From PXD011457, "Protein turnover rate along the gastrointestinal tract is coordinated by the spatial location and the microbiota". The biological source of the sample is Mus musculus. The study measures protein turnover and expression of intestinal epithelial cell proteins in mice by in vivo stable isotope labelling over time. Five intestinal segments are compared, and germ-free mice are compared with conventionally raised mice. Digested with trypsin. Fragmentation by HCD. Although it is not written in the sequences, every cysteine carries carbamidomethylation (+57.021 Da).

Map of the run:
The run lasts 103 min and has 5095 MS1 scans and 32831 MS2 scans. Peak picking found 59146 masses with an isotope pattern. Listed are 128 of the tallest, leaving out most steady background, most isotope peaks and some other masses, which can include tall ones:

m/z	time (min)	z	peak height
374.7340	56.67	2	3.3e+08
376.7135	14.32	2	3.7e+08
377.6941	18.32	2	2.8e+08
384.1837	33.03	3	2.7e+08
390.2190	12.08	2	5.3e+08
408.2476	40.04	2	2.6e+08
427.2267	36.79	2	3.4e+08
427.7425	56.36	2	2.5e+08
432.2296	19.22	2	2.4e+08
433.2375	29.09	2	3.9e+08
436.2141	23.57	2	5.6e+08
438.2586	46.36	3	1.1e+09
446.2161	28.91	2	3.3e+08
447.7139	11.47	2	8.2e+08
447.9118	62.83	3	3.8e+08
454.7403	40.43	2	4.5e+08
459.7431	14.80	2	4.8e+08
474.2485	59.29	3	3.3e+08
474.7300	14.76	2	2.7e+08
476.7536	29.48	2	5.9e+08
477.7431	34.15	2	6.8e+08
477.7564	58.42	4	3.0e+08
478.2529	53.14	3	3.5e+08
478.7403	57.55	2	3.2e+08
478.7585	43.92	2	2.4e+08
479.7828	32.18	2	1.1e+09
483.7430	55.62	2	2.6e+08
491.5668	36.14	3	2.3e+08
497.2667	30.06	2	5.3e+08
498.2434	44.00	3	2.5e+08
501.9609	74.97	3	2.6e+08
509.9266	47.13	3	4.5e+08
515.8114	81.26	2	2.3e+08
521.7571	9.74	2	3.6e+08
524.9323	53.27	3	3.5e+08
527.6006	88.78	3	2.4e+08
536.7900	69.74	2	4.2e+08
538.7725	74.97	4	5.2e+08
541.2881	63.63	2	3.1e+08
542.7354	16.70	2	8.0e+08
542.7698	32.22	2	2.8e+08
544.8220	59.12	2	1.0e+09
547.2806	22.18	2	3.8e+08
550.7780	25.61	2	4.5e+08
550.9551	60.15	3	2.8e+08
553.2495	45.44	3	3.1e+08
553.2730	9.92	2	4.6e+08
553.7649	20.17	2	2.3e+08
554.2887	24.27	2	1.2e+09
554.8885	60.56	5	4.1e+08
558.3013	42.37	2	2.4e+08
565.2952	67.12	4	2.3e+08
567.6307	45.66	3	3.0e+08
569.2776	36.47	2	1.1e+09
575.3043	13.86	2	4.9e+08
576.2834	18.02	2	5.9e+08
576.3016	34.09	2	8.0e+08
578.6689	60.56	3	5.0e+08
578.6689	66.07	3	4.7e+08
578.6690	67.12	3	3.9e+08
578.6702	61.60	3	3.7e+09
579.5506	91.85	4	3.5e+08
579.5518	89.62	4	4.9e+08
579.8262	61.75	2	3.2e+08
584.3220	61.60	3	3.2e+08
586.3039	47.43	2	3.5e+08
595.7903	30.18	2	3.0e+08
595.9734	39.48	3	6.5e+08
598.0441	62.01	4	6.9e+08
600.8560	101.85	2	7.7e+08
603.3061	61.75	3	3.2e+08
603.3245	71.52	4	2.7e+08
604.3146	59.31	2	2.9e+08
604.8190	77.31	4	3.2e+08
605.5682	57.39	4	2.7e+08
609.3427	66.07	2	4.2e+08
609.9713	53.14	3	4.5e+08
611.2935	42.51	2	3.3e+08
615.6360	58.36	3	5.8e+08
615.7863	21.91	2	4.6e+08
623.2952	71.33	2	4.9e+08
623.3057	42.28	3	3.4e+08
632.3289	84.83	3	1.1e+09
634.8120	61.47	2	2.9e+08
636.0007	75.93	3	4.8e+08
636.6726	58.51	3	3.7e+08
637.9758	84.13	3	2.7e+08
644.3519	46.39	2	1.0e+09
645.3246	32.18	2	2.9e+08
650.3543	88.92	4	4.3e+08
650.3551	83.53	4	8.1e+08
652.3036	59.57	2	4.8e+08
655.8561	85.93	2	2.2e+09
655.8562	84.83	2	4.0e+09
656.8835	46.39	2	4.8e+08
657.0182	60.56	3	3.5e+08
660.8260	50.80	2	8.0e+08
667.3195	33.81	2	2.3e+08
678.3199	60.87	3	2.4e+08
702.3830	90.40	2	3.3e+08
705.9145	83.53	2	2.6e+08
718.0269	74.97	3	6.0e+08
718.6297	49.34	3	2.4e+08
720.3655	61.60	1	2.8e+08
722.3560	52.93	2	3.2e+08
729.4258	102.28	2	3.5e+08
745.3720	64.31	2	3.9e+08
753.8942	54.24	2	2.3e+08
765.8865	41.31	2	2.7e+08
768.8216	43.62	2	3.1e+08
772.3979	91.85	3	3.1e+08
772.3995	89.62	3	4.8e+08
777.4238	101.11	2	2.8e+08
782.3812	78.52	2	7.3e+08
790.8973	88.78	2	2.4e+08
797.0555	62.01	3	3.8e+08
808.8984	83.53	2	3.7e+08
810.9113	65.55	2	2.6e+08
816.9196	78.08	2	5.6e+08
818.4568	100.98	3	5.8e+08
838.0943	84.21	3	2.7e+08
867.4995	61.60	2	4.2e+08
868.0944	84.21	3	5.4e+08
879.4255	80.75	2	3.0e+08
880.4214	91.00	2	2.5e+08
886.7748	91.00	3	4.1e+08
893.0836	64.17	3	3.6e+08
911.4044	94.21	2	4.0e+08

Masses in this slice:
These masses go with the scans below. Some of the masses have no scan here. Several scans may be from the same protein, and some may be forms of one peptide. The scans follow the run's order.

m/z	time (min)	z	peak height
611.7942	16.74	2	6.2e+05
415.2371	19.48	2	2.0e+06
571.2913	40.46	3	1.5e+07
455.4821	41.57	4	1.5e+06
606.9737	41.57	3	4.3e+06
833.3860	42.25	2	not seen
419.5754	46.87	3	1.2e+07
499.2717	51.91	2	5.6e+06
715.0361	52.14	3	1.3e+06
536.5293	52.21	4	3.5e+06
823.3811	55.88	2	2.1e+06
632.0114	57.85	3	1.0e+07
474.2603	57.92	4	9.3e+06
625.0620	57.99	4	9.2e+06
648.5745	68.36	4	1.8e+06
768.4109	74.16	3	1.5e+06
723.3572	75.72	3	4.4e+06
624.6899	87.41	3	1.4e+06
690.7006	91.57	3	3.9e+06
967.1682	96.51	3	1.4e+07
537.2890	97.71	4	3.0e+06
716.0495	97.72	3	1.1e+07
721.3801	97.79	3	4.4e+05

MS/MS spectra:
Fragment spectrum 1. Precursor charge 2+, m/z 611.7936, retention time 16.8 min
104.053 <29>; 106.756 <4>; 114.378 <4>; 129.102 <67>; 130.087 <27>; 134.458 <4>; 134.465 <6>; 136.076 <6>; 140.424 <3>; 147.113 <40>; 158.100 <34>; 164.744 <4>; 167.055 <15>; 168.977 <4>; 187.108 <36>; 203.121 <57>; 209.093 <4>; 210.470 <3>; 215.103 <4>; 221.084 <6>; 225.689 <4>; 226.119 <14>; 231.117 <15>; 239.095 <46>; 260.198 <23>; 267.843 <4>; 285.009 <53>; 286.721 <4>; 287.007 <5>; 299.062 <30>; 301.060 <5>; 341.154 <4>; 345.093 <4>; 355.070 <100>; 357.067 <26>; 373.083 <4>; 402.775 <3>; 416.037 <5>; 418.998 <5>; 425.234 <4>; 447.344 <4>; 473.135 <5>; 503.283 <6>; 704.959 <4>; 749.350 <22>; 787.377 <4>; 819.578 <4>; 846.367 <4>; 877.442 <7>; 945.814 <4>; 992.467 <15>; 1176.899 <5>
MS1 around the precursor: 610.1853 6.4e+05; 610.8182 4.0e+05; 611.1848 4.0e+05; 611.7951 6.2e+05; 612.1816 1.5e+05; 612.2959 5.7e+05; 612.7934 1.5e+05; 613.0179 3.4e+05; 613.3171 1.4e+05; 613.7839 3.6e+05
Peptide candidates:
1. MVDKMDQDLK, probability 99%
Protein: Synaptosomal-associated protein 29 (Snap29, Q9ERB0)
What each peak is: immonium M (104.05), y1-H2O (129.10), y1-NH3 (130.09), y1 (147.11), a2 (203.12), b2 (231.12), y2 (260.20), y4 (503.28), y6 (749.35), y7 (877.44), y8 (992.47)

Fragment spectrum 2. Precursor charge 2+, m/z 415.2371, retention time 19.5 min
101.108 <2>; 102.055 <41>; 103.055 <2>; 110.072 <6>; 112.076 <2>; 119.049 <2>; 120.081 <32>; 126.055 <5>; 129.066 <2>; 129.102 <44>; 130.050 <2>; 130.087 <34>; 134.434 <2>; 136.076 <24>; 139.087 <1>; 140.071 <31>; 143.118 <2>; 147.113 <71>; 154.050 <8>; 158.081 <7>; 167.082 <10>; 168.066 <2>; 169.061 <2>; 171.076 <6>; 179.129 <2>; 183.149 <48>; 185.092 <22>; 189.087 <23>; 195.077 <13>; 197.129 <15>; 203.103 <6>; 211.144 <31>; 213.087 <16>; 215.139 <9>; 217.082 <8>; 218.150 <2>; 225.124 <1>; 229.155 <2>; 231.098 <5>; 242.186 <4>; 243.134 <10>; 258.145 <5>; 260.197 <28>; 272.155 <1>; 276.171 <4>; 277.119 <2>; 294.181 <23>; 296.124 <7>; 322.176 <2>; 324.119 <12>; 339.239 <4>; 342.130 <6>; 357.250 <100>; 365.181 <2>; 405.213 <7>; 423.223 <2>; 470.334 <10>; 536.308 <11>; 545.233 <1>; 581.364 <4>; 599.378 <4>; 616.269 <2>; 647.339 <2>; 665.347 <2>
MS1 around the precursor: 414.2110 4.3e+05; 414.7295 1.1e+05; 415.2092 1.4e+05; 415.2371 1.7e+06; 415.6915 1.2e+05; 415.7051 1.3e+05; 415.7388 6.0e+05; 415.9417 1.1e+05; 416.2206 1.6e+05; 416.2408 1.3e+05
Peptide candidates:
1. ETEIPLK, probability 99%
Protein: Cytochrome P450 3A13 (Cyp3a13, Q64464)
What each peak is: immonium K (101.11), a1 (102.06), y1-H2O (129.10), y1-NH3 (130.09), y1 (147.11), int IP-CO (183.15), a2 (203.10), int IP (211.14), b2-H2O (213.09), int EI-CO (215.14), int EI-H2O (225.12), b2 (231.10), y2-H2O (242.19), int EI (243.13), y2 (260.20), y3-H2O (339.24), b3-H2O (342.13), y3 (357.25), y4 (470.33), y5-H2O (581.36), y5 (599.38), b6-H2O (665.35)

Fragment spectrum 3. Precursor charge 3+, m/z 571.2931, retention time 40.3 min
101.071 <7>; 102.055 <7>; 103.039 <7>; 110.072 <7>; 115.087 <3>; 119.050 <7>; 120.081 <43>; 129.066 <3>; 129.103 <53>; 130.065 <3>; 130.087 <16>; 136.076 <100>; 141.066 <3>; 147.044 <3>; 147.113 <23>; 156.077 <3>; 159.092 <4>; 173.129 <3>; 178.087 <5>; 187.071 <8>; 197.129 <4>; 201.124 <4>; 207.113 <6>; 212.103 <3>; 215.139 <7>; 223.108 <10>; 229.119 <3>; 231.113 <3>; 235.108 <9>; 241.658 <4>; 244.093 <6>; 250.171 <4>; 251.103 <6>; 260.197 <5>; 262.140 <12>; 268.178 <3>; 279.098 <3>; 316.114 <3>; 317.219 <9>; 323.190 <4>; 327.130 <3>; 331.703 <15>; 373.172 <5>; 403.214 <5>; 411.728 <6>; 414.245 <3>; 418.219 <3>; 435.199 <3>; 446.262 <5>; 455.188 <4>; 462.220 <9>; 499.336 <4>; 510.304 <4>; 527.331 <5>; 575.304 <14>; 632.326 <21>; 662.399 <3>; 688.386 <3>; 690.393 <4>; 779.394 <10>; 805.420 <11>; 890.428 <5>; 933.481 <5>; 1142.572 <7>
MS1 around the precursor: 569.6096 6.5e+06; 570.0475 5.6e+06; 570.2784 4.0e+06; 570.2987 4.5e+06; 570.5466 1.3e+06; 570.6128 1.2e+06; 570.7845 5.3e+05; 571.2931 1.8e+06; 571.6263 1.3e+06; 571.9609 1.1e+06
Peptide candidates:
1. KREIYDQFGEEGLK, probability 99%
Protein: DnaJ homolog subfamily B member 4 (Dnajb4, Q9D832)
What each peak is: immonium Q (101.07), immonium E (102.06), immonium F (120.08), y1-H2O (129.10), y1-NH3 (130.09), immonium Y (136.08), y1 (147.11), int GE (187.07), int DQ (244.09), int YD-CO (251.10), y2 (260.20), b2-NH3 (268.18), int YD (279.10), int GEE (316.11), y3 (317.22), b6++ (403.21), b3 (414.25), y4 (446.26), a4 (499.34), b4-NH3 (510.30), b4 (527.33), y5 (575.30), y6 (632.33), a5 (662.40), b5 (690.39), y7 (779.39), b6 (805.42), y8-NH3 (890.43), b7 (933.48)

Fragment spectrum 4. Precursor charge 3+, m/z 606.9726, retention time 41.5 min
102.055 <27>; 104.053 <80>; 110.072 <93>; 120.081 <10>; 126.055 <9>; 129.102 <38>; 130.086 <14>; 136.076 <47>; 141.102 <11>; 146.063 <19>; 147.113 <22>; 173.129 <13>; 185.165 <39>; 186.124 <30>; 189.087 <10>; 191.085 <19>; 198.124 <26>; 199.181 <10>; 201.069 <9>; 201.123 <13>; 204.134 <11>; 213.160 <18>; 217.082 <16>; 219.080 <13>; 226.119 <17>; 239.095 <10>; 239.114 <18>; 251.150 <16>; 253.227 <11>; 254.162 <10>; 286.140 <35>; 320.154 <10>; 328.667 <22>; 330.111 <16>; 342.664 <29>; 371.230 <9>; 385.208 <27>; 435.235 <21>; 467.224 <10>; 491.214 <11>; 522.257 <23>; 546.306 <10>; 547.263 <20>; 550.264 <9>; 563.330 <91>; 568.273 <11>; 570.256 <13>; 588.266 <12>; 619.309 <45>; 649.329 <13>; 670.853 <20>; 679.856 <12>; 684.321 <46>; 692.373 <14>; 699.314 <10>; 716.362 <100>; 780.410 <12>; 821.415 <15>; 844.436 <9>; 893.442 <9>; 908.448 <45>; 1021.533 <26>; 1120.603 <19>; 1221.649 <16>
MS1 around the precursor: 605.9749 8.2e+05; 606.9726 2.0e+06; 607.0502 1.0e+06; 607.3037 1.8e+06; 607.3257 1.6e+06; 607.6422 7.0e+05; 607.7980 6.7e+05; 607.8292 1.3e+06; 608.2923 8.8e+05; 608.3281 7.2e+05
Peptide candidates:
1. MSEIHTVLSEEPRYK, probability 99%
Protein: Rho GTPase-activating protein 5 (Arhgap5, P97393)
What each peak is: immonium E (102.06), immonium M (104.05), immonium H (110.07), y1-H2O (129.10), y1-NH3 (130.09), immonium Y (136.08), y1 (147.11), int TV-CO (173.13), int VL-CO (185.17), int SE-CO (189.09), a2 (191.09), b2-H2O (201.07), int TV (201.12), int VL (213.16), int SE (217.08), b2 (219.08), int HT (239.11), int IH (251.15), int PR (254.16), b3-H2O (330.11), int SEIH (467.22), y4-NH3 (546.31), y4 (563.33), y11-H2O++ (670.85), y11++ (679.86), y5 (692.37), b6 (699.31), y6 (821.42), y14++ (844.44), y7 (908.45), y8 (1021.53), y9 (1120.60), y10 (1221.65)

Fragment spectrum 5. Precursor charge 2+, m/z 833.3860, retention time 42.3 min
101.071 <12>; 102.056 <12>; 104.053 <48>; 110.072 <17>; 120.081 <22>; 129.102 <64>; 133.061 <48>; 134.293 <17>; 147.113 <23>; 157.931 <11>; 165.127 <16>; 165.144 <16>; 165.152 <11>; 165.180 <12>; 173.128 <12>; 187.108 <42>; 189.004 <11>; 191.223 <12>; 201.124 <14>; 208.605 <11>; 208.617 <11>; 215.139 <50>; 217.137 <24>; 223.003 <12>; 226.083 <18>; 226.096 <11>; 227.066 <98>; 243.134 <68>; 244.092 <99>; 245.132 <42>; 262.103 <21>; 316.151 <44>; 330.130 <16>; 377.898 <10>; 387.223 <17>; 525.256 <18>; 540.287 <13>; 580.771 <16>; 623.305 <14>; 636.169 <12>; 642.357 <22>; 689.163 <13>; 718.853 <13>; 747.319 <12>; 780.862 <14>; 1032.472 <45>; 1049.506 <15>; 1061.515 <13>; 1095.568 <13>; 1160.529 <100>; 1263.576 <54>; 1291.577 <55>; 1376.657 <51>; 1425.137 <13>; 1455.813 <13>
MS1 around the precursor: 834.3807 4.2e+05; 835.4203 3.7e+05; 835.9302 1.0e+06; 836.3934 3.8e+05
Peptide candidates:
1. ISDVARTCEQMLEN, probability 99%
Protein: Mediator of RNA polymerase II transcription subunit 11 (Med11, Q9D8C6)
What each peak is: immonium Q (101.07), immonium E (102.06), immonium M (104.05), y1 (133.06), a2 (173.13), b2 (201.12), y2-H2O (244.09), y2 (262.10), b3 (316.15), b10++ (580.77), b6 (642.36), b9 (1032.47), b10 (1160.53), a11 (1263.58), b11 (1291.58)

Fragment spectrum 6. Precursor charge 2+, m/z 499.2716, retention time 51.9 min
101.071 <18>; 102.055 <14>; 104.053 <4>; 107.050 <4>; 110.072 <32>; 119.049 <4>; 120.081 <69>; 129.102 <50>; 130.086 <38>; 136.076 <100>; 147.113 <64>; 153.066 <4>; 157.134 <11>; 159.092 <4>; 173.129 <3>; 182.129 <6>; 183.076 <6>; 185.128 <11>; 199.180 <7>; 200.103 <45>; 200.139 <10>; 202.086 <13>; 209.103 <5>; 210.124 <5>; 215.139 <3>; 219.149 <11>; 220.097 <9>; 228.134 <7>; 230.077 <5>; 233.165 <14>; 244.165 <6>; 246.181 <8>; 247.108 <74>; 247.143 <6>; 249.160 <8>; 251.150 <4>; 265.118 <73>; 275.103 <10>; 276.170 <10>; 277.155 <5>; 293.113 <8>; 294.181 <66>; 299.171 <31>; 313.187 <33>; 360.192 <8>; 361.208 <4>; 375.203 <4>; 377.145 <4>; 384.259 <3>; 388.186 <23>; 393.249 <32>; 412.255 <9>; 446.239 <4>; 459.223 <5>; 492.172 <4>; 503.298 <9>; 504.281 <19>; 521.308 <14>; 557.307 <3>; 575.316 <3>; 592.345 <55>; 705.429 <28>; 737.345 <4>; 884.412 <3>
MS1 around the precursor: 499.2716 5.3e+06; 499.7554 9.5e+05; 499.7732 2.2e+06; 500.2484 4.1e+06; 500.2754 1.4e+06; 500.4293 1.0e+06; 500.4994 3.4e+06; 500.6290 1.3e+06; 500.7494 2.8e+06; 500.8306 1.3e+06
Peptide candidates:
1. EYLAQVFK, probability 99%
Protein: ATP synthase subunit s, mitochondrial (Dmac2l, Q9CRA7)
What each peak is: immonium Q (101.07), a1 (102.06), immonium F (120.08), y1-H2O (129.10), y1-NH3 (130.09), immonium Y (136.08), y1 (147.11), int LA-CO (157.13), int LA (185.13), int AQ (200.10), int QV-CO (200.14), int VF-CO (219.15), int QV (228.13), int VF (247.14), a2 (265.12), b2-H2O (275.10), y2-H2O (276.17), y2-NH3 (277.16), b2 (293.11), y2 (294.18), int AQV (299.17), int LAQ (313.19), int QVF (375.20), b3-H2O (388.19), y3 (393.25), int LAQV (412.26), int AQVF (446.24), b4-H2O (459.22), y4-H2O (503.30), y4-NH3 (504.28), y4 (521.31), y5-NH3 (575.32), y5 (592.35), y6 (705.43)

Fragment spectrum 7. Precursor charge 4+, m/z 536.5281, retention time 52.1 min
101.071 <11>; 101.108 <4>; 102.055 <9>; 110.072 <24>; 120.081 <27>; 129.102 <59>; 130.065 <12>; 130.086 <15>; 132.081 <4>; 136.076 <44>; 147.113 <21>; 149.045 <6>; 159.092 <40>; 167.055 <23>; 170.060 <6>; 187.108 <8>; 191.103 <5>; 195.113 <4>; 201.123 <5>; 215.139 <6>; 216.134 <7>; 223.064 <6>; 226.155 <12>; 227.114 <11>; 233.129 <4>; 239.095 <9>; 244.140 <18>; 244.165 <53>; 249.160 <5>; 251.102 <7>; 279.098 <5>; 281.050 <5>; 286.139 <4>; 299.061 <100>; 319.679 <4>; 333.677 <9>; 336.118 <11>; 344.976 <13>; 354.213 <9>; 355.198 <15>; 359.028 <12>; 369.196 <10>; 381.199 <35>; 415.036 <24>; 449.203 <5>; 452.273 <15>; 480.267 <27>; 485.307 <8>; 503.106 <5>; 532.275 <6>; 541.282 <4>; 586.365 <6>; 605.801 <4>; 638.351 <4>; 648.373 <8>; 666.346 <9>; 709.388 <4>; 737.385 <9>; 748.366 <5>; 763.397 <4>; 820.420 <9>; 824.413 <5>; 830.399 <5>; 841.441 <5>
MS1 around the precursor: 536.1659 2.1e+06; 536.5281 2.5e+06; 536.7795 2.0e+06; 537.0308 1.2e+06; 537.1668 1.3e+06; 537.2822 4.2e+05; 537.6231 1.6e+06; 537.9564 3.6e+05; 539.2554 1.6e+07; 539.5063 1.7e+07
Peptide candidates:
1. SRHVWASKEELGDYLQPK, probability 99%
Protein: Large ribosomal subunit protein mL46 (Mrpl46, Q9EQI8)
What each peak is: immonium Q (101.07), immonium K (101.11), immonium E (102.06), immonium H (110.07), y1-H2O (129.10), y1-NH3 (130.09), immonium Y (136.08), y1 (147.11), immonium W (159.09), b3++ (191.10), int SK (216.13), y2-H2O (226.16), b2-NH3 (227.11), b2 (244.14), y2 (244.17), int DY-CO (251.10), int DY (279.10), int LGD (286.14), b5++ (333.68), int GDY (336.12), y3-H2O (354.21), y3-NH3 (355.20), b6++ (369.20), b3 (381.20), int LGDY (449.20), a4 (452.27), b4 (480.27), y4 (485.31), parent-NH3++++ (532.28), b9++ (541.28), b10++ (605.80), a5 (638.35), y5 (648.37), b5 (666.35), a6 (709.39), b6 (737.39), b13++ (748.37), y6 (763.40), y7 (820.42), b7 (824.41)

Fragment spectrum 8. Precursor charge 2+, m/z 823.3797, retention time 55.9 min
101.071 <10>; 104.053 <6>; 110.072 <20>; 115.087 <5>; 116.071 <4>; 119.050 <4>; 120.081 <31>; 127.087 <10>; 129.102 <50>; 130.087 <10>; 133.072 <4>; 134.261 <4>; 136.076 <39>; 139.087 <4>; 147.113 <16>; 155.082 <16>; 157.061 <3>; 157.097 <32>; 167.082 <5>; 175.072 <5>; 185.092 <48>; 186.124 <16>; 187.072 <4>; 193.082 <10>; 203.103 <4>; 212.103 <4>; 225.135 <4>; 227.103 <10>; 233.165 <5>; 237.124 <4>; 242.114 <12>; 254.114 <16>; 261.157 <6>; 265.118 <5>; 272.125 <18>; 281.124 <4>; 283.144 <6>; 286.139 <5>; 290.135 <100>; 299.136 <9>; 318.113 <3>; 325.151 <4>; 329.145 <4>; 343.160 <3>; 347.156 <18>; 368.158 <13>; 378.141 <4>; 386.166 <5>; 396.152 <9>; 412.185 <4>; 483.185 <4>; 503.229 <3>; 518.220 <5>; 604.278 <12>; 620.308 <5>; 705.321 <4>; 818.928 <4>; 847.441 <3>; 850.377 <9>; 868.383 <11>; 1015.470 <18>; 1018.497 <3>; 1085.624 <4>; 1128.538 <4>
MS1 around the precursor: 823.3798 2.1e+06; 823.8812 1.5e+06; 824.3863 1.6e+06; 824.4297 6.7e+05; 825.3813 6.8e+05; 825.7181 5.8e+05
Peptide candidates:
1. GKGEMTTYFLNGGPSS, probability 99%
Protein: Adenylate cyclase type 6 (Adcy6, Q01341)
What each peak is: immonium M (104.05), immonium F (120.08), int GP-CO (127.09), immonium Y (136.08), int GP (155.08), int PS-CO (157.10), int PS-H2O (167.08), y2-H2O (175.07), int PS (185.09), b2 (186.12), int GE (187.07), y2 (193.08), int TT (203.10), int GGP (212.10), b3-H2O (225.14), int FL-CO (233.17), int TY-CO (237.12), int GPS (242.11), int FL (261.16), int TY (265.12), y3-H2O (272.13), y3 (290.14), int GGPS (299.14), int GEM (318.11), y4-H2O (329.15), y4 (347.16), y5-H2O (386.17), int TYF (412.19), b5 (503.23), y6 (518.22), b6 (604.28), b7 (705.32), b8-H2O (850.38), b8 (868.38), b10 (1128.54)

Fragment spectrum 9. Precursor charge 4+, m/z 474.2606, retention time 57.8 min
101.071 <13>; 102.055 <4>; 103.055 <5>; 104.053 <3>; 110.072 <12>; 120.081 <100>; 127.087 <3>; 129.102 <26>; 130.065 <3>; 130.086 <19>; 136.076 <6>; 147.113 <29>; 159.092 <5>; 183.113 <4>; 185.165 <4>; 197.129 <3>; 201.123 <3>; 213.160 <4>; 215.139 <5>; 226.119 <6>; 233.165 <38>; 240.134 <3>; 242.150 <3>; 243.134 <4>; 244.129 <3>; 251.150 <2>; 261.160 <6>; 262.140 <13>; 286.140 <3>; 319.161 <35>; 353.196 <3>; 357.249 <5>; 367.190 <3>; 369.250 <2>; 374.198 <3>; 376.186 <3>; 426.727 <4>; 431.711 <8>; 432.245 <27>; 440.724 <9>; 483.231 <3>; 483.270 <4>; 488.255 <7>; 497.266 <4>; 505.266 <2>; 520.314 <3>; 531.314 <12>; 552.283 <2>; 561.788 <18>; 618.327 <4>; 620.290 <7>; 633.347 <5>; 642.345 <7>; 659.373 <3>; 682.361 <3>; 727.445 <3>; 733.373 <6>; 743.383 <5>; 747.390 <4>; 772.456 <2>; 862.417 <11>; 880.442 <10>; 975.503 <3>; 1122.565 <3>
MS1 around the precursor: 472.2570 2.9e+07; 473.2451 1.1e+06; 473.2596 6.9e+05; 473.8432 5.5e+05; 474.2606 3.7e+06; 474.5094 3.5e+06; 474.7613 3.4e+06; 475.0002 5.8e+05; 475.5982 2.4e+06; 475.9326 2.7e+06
Peptide candidates:
1. FIDNPRHIEIQVLGDK, probability 99%
Protein: Propionyl-CoA carboxylase alpha chain, mitochondrial (Pcca, Q91ZA3)
What each peak is: immonium Q (101.07), immonium E (102.06), immonium H (110.07), immonium F (120.08), y1-H2O (129.10), y1-NH3 (130.09), y1 (147.11), int VL-CO (185.17), int VL (213.16), int IE-CO (215.14), a2 (233.17), int IQ (242.15), int IE (243.13), y2-H2O (244.13), int HI (251.15), b2 (261.16), y2 (262.14), int LGD (286.14), y3 (319.16), b3 (376.19), y4 (432.25), b7++ (440.72), int DNPR (483.23), b8++ (497.27), int NPRH (505.27), y5 (531.31), b9++ (561.79), b10++ (618.33), int PRHIE (633.35), y6-NH3 (642.35), y6 (659.37), b11++ (682.36), b6 (743.38), y7 (772.46), b7 (880.44), b9 (1122.57)

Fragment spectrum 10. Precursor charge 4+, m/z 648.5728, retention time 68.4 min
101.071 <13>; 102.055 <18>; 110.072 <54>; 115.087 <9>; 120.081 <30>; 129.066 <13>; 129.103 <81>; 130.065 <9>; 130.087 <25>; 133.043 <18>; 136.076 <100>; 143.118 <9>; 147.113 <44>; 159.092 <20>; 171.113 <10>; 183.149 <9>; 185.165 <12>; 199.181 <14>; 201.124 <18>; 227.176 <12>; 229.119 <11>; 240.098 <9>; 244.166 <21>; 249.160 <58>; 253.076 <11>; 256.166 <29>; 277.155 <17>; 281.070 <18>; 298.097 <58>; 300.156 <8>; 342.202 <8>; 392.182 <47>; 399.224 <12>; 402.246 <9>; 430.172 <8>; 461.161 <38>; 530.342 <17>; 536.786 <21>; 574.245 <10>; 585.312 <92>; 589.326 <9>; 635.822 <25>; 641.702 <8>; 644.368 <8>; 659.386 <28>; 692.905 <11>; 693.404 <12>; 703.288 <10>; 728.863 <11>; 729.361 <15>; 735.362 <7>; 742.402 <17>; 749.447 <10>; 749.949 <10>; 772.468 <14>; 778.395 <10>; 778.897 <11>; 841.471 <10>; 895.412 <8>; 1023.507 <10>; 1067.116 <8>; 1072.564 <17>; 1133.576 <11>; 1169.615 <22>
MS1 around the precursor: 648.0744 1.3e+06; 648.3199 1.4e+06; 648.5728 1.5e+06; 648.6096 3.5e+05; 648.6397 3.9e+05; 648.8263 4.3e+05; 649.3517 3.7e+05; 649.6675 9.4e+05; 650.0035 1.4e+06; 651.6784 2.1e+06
Peptide candidates:
1. CHYIEDNCLQRLSQLENLRK with an M+2 precursor, probability 95%
Protein: ATP synthase subunit s, mitochondrial (Dmac2l, Q9CRA7)
What each peak is: immonium Q (101.07), immonium E (102.06), immonium H (110.07), y1-H2O (129.10), y1-NH3 (130.09), a1 (133.04), immonium Y (136.08), y1 (147.11), b2 (298.10), b3 (461.16), y4 (530.34), b4 (574.25), y5 (659.39), y11++ (692.91), y11++ isotope (693.40), b5 (703.29), y12++ (749.45), y12++ isotope (749.95), y6 (772.47)

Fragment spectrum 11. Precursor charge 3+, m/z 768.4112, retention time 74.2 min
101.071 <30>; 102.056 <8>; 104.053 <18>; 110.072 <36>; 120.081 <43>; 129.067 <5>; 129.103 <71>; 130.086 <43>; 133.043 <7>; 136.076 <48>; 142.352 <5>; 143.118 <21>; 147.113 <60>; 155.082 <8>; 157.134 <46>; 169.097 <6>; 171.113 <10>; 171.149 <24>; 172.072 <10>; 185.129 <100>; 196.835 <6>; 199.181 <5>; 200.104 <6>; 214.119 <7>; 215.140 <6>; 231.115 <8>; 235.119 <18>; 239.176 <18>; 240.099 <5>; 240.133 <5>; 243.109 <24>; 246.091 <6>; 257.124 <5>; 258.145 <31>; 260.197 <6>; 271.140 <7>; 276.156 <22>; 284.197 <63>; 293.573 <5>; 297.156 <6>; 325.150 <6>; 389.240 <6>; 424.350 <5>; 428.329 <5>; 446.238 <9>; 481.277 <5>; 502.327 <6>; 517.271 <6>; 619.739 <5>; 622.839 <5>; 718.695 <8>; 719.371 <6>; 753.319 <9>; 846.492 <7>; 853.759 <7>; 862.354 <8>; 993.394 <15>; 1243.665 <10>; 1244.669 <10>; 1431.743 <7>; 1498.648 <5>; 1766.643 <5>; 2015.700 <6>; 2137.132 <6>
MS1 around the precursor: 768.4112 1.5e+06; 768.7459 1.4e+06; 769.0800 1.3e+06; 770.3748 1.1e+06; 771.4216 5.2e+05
Peptide candidates: no confident match

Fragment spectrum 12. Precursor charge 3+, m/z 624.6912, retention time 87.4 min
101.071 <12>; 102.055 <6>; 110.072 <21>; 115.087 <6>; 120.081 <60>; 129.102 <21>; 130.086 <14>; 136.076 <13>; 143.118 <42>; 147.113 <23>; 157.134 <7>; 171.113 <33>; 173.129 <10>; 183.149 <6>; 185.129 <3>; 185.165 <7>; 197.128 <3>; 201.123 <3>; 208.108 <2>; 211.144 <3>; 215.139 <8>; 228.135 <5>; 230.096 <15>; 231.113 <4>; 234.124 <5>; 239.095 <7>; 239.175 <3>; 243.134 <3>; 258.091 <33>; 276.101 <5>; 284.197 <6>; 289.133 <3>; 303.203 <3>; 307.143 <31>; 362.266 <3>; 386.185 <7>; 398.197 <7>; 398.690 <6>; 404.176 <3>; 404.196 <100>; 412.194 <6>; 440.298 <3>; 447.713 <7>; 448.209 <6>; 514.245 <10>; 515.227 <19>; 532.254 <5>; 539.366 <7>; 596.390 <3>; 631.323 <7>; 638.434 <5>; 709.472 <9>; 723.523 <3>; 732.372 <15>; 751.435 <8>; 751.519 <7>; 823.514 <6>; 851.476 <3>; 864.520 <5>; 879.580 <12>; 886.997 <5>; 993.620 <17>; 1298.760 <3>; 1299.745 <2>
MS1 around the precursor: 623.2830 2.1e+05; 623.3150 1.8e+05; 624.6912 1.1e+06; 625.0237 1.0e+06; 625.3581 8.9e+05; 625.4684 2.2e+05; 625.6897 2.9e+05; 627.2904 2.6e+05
Peptide candidates:
1. VALVRVLQNFTVQPCK, probability 99%
Protein: Cytochrome P450 3A13 (Cyp3a13, Q64464)
What each peak is: immonium Q (101.07), immonium F (120.08), y1-H2O (129.10), y1-NH3 (130.09), a2 (143.12), y1 (147.11), int AL-CO (157.13), b2 (171.11), int TV-CO (173.13), int AL (185.13), int TV (201.12), int VQ (228.14), int PC-CO (230.10), int PC (258.09), b3 (284.20), y2-H2O (289.13), y2 (307.14), y3-H2O (386.19), y3 (404.20), int ALVR (440.30), y4-H2O (514.25), y4-NH3 (515.23), y4 (532.25), b5 (539.37), y5 (631.32), b6 (638.43), a7 (723.52), y6 (732.37), b7 (751.52), y14++ (851.48), b8 (879.58), y15++ (887.00), b9 (993.62)

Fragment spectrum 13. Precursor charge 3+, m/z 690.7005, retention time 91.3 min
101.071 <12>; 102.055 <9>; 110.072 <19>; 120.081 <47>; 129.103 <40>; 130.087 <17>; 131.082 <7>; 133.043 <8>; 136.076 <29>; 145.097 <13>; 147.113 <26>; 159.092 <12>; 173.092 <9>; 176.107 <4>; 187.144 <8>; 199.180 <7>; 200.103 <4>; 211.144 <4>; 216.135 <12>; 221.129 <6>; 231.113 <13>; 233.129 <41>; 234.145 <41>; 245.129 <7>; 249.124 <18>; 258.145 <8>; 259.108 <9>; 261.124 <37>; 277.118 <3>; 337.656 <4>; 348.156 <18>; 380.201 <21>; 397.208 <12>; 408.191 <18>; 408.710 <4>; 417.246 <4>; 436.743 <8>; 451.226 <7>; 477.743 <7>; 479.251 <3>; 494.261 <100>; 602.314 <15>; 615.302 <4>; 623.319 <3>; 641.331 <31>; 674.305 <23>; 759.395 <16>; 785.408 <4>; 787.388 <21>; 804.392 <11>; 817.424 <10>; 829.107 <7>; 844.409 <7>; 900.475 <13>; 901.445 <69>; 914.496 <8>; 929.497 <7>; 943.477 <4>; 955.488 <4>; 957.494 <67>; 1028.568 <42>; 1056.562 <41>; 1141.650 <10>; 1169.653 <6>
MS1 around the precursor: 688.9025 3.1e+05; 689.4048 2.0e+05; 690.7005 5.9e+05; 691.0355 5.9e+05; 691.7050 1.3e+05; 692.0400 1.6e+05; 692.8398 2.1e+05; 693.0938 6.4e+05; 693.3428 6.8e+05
Peptide candidates:
1. TACARNIIGVIPYFPYSK, probability 99%
Protein: Phosphoribosyl pyrophosphate synthase-associated protein 1 (Prpsap1, Q9D0M1)
What each peak is: immonium F (120.08), y1-H2O (129.10), y1-NH3 (130.09), immonium C(cam) (133.04), immonium Y (136.08), a2 (145.10), y1 (147.11), b2 (173.09), int IP (211.14), y2-H2O (216.14), int PY-CO (233.13), y2 (234.15), int FP (245.13), int PY (261.12), b6++ (337.66), int PYS (348.16), y3 (397.21), int PYF (408.19), y7++ (451.23), b9++ (479.25), y4 (494.26), y5-H2O (623.32), y5 (641.33), b6 (674.31), a7 (759.40), b7 (787.39), y6 (804.39), b8 (900.48), y7 (901.45), a9 (929.50), b9 (957.49), a10 (1028.57), b10 (1056.56), a11 (1141.65), b11 (1169.65)

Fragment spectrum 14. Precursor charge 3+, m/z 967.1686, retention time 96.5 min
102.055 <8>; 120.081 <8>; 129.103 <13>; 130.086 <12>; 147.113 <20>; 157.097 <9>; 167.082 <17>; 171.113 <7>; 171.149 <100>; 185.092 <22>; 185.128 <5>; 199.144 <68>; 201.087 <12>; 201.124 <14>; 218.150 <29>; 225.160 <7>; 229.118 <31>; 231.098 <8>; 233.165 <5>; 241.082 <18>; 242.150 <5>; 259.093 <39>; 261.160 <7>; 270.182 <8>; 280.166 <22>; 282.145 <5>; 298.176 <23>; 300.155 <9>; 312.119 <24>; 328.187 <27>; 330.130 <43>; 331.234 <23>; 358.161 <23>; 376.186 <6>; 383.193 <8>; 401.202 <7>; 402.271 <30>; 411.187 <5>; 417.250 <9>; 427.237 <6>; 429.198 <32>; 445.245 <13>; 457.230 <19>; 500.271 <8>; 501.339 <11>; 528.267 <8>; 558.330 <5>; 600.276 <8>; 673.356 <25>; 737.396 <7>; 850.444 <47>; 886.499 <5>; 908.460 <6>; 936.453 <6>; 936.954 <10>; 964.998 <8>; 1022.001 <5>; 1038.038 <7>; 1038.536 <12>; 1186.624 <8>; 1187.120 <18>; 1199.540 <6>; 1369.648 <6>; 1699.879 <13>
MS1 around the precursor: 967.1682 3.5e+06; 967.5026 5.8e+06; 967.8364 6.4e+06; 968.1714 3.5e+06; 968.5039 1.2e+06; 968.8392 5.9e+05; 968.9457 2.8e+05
Peptide candidates:
1. VVEEAPSIFLDPETRQAMGEQAVALAK, probability 99%
Protein: Propionyl-CoA carboxylase alpha chain, mitochondrial (Pcca, Q91ZA3)
What each peak is: immonium E (102.06), immonium F (120.08), y1-H2O (129.10), y1-NH3 (130.09), y1 (147.11), int PS-CO (157.10), int PS-H2O (167.08), int AV (171.11), a2 (171.15), int PS (185.09), int AL (185.13), b2 (199.14), int EA (201.09), y2-NH3 (201.12), y2 (218.15), int VE (229.12), int ET (231.10), int IF-CO (233.17), int EE-H2O (241.08), int AVA (242.15), int EE (259.09), int IF (261.16), int PSI-H2O (280.17), int PSI (298.18), int EEA-H2O (312.12), b3 (328.19), int EEA (330.13), y3 (331.23), int VEE (358.16), int FLD (376.19), y4 (402.27), int VEEA (429.20), int PSIF (445.25), b4 (457.23), y10-H2O++ (500.27), y5 (501.34), b5 (528.27), int PSIFL (558.33), int PSIFLD (673.36), y14++ (737.40), y16++ (850.44), y9 (886.50), y19++ (1038.04), y19++ isotope (1038.54), y22++ (1186.62), y22++ isotope (1187.12), y16 (1699.88)

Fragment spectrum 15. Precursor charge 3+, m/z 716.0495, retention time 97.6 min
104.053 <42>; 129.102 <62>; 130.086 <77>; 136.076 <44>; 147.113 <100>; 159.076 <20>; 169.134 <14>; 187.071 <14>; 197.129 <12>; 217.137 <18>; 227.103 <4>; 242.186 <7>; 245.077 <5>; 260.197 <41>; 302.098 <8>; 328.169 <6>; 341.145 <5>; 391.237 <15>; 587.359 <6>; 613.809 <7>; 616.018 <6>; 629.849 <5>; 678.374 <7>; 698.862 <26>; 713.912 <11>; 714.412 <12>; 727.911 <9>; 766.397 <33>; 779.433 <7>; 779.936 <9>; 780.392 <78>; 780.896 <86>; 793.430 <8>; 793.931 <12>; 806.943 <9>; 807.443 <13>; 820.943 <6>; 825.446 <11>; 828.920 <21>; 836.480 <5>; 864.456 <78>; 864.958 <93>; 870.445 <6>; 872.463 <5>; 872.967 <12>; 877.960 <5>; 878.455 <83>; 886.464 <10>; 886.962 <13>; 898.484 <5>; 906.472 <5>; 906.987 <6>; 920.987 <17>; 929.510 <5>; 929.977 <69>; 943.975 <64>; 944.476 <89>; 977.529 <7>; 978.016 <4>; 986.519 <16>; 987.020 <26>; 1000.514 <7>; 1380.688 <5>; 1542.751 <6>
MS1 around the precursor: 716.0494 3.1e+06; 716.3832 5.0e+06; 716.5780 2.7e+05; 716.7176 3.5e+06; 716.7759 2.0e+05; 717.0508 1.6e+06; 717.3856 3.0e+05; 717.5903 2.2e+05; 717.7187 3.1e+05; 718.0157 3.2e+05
Peptide candidates:
1. DADEAVRIAREIGYPVMIK, probability 99%
Protein: Propionyl-CoA carboxylase alpha chain, mitochondrial (Pcca, Q91ZA3)
What each peak is: immonium M (104.05), y1-H2O (129.10), y1-NH3 (130.09), immonium Y (136.08), y1 (147.11), a2 (159.08), int PV-CO (169.13), b2 (187.07), int PV (197.13), y2-H2O (242.19), int DE (245.08), y2 (260.20), b3 (302.10), int PVM (328.17), y3 (391.24), y5 (587.36), b11++ (613.81), y11-H2O++ (629.85), b13++ (698.86), b14++ (780.39), b14++ isotope (780.90), y7 (807.44), b15++ (828.92), b16++ (878.46), b17++ (943.98), b17++ isotope (944.48), b18++ (1000.51), b14-NH3 (1542.75)

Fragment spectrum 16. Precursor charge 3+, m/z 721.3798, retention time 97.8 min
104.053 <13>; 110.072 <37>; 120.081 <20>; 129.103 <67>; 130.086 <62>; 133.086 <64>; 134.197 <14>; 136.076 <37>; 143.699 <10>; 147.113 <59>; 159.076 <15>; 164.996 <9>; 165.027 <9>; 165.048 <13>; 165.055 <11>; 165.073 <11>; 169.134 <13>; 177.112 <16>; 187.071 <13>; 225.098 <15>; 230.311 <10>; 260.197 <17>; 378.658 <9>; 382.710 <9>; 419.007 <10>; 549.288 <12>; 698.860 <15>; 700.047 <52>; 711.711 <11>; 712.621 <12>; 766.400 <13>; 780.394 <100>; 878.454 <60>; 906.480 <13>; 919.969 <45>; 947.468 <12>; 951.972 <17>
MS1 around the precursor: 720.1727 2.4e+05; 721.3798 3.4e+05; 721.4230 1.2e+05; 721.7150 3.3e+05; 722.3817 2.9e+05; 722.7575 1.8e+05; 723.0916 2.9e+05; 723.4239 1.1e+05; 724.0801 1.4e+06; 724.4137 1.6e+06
Against scan 15, this peptide measures about 15.99 Da heavier. The peaks in common include that scan's b2, b13++, b14++, b16++, y1 and y2. Shifted by that mass, divided by the ion's charge: that scan's b17++ to 951.97.
Peptide candidates:
1. DADEAVRIAREIGYPVM(+15.99)IK, probability 90%
Protein: Propionyl-CoA carboxylase alpha chain, mitochondrial (Pcca, Q91ZA3)
What each peak is: immonium M (104.05), y1-H2O (129.10), y1-NH3 (130.09), immonium Y (136.08), y1 (147.11), a2 (159.08), b2 (187.07), y2 (260.20), b10++ (549.29), b13++ (698.86), parent-CH4SO+++ (700.05), b14++ (780.39), b16++ (878.45), b17++ (951.97)

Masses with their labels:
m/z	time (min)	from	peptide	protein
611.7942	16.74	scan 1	MVDKMDQDLK	Snap29
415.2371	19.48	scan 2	ETEIPLK	Cyp3a13
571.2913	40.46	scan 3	KREIYDQFGEEGLK	Dnajb4
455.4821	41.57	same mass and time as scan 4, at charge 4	MSEIHTVLSEEPRYK	Arhgap5
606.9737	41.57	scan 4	MSEIHTVLSEEPRYK	Arhgap5
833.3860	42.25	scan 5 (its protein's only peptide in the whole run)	ISDVARTCEQMLEN	Med11 (rests on one peptide)
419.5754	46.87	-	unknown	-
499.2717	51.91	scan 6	EYLAQVFK	Dmac2l
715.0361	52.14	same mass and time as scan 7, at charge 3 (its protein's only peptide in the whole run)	SRHVWASKEELGDYLQPK	Mrpl46 (rests on one peptide)
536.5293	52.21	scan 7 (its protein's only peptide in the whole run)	SRHVWASKEELGDYLQPK	Mrpl46 (rests on one peptide)
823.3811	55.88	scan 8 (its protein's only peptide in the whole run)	GKGEMTTYFLNGGPSS	Adcy6 (rests on one peptide)
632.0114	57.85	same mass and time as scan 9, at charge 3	FIDNPRHIEIQVLGDK	Pcca
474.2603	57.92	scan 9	FIDNPRHIEIQVLGDK	Pcca
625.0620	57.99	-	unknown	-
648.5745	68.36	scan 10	CHYIEDNCLQRLSQLENLRK with an M+2 precursor	Dmac2l
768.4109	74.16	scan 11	unknown	-
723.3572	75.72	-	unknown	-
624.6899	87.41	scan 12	VALVRVLQNFTVQPCK	Cyp3a13
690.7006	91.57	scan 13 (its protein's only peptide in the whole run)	TACARNIIGVIPYFPYSK	Prpsap1 (rests on one peptide)
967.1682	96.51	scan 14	VVEEAPSIFLDPETRQAMGEQAVALAK	Pcca
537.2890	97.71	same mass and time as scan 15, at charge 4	DADEAVRIAREIGYPVMIK	Pcca
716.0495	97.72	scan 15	DADEAVRIAREIGYPVMIK	Pcca
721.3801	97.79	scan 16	DADEAVRIAREIGYPVM(+15.99)IK	Pcca

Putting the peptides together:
- Scans 2 and 12: 2 peptides of Cytochrome P450 3A13 (Cyp3a13, Q64464). These scans cover residues 454-476 of its 503 residues.
- Scans 6 and 10: 2 peptides of ATP synthase subunit s, mitochondrial (Dmac2l, Q9CRA7). These scans cover residues 119-138 and 180-187 of its 200 residues.
- Scans 9, 14, 15 and 16: 3 peptides of Propionyl-CoA carboxylase alpha chain, mitochondrial (Pcca, Q91ZA3). These scans cover residues 197-215, 259-274 and 295-321 of its 724 residues.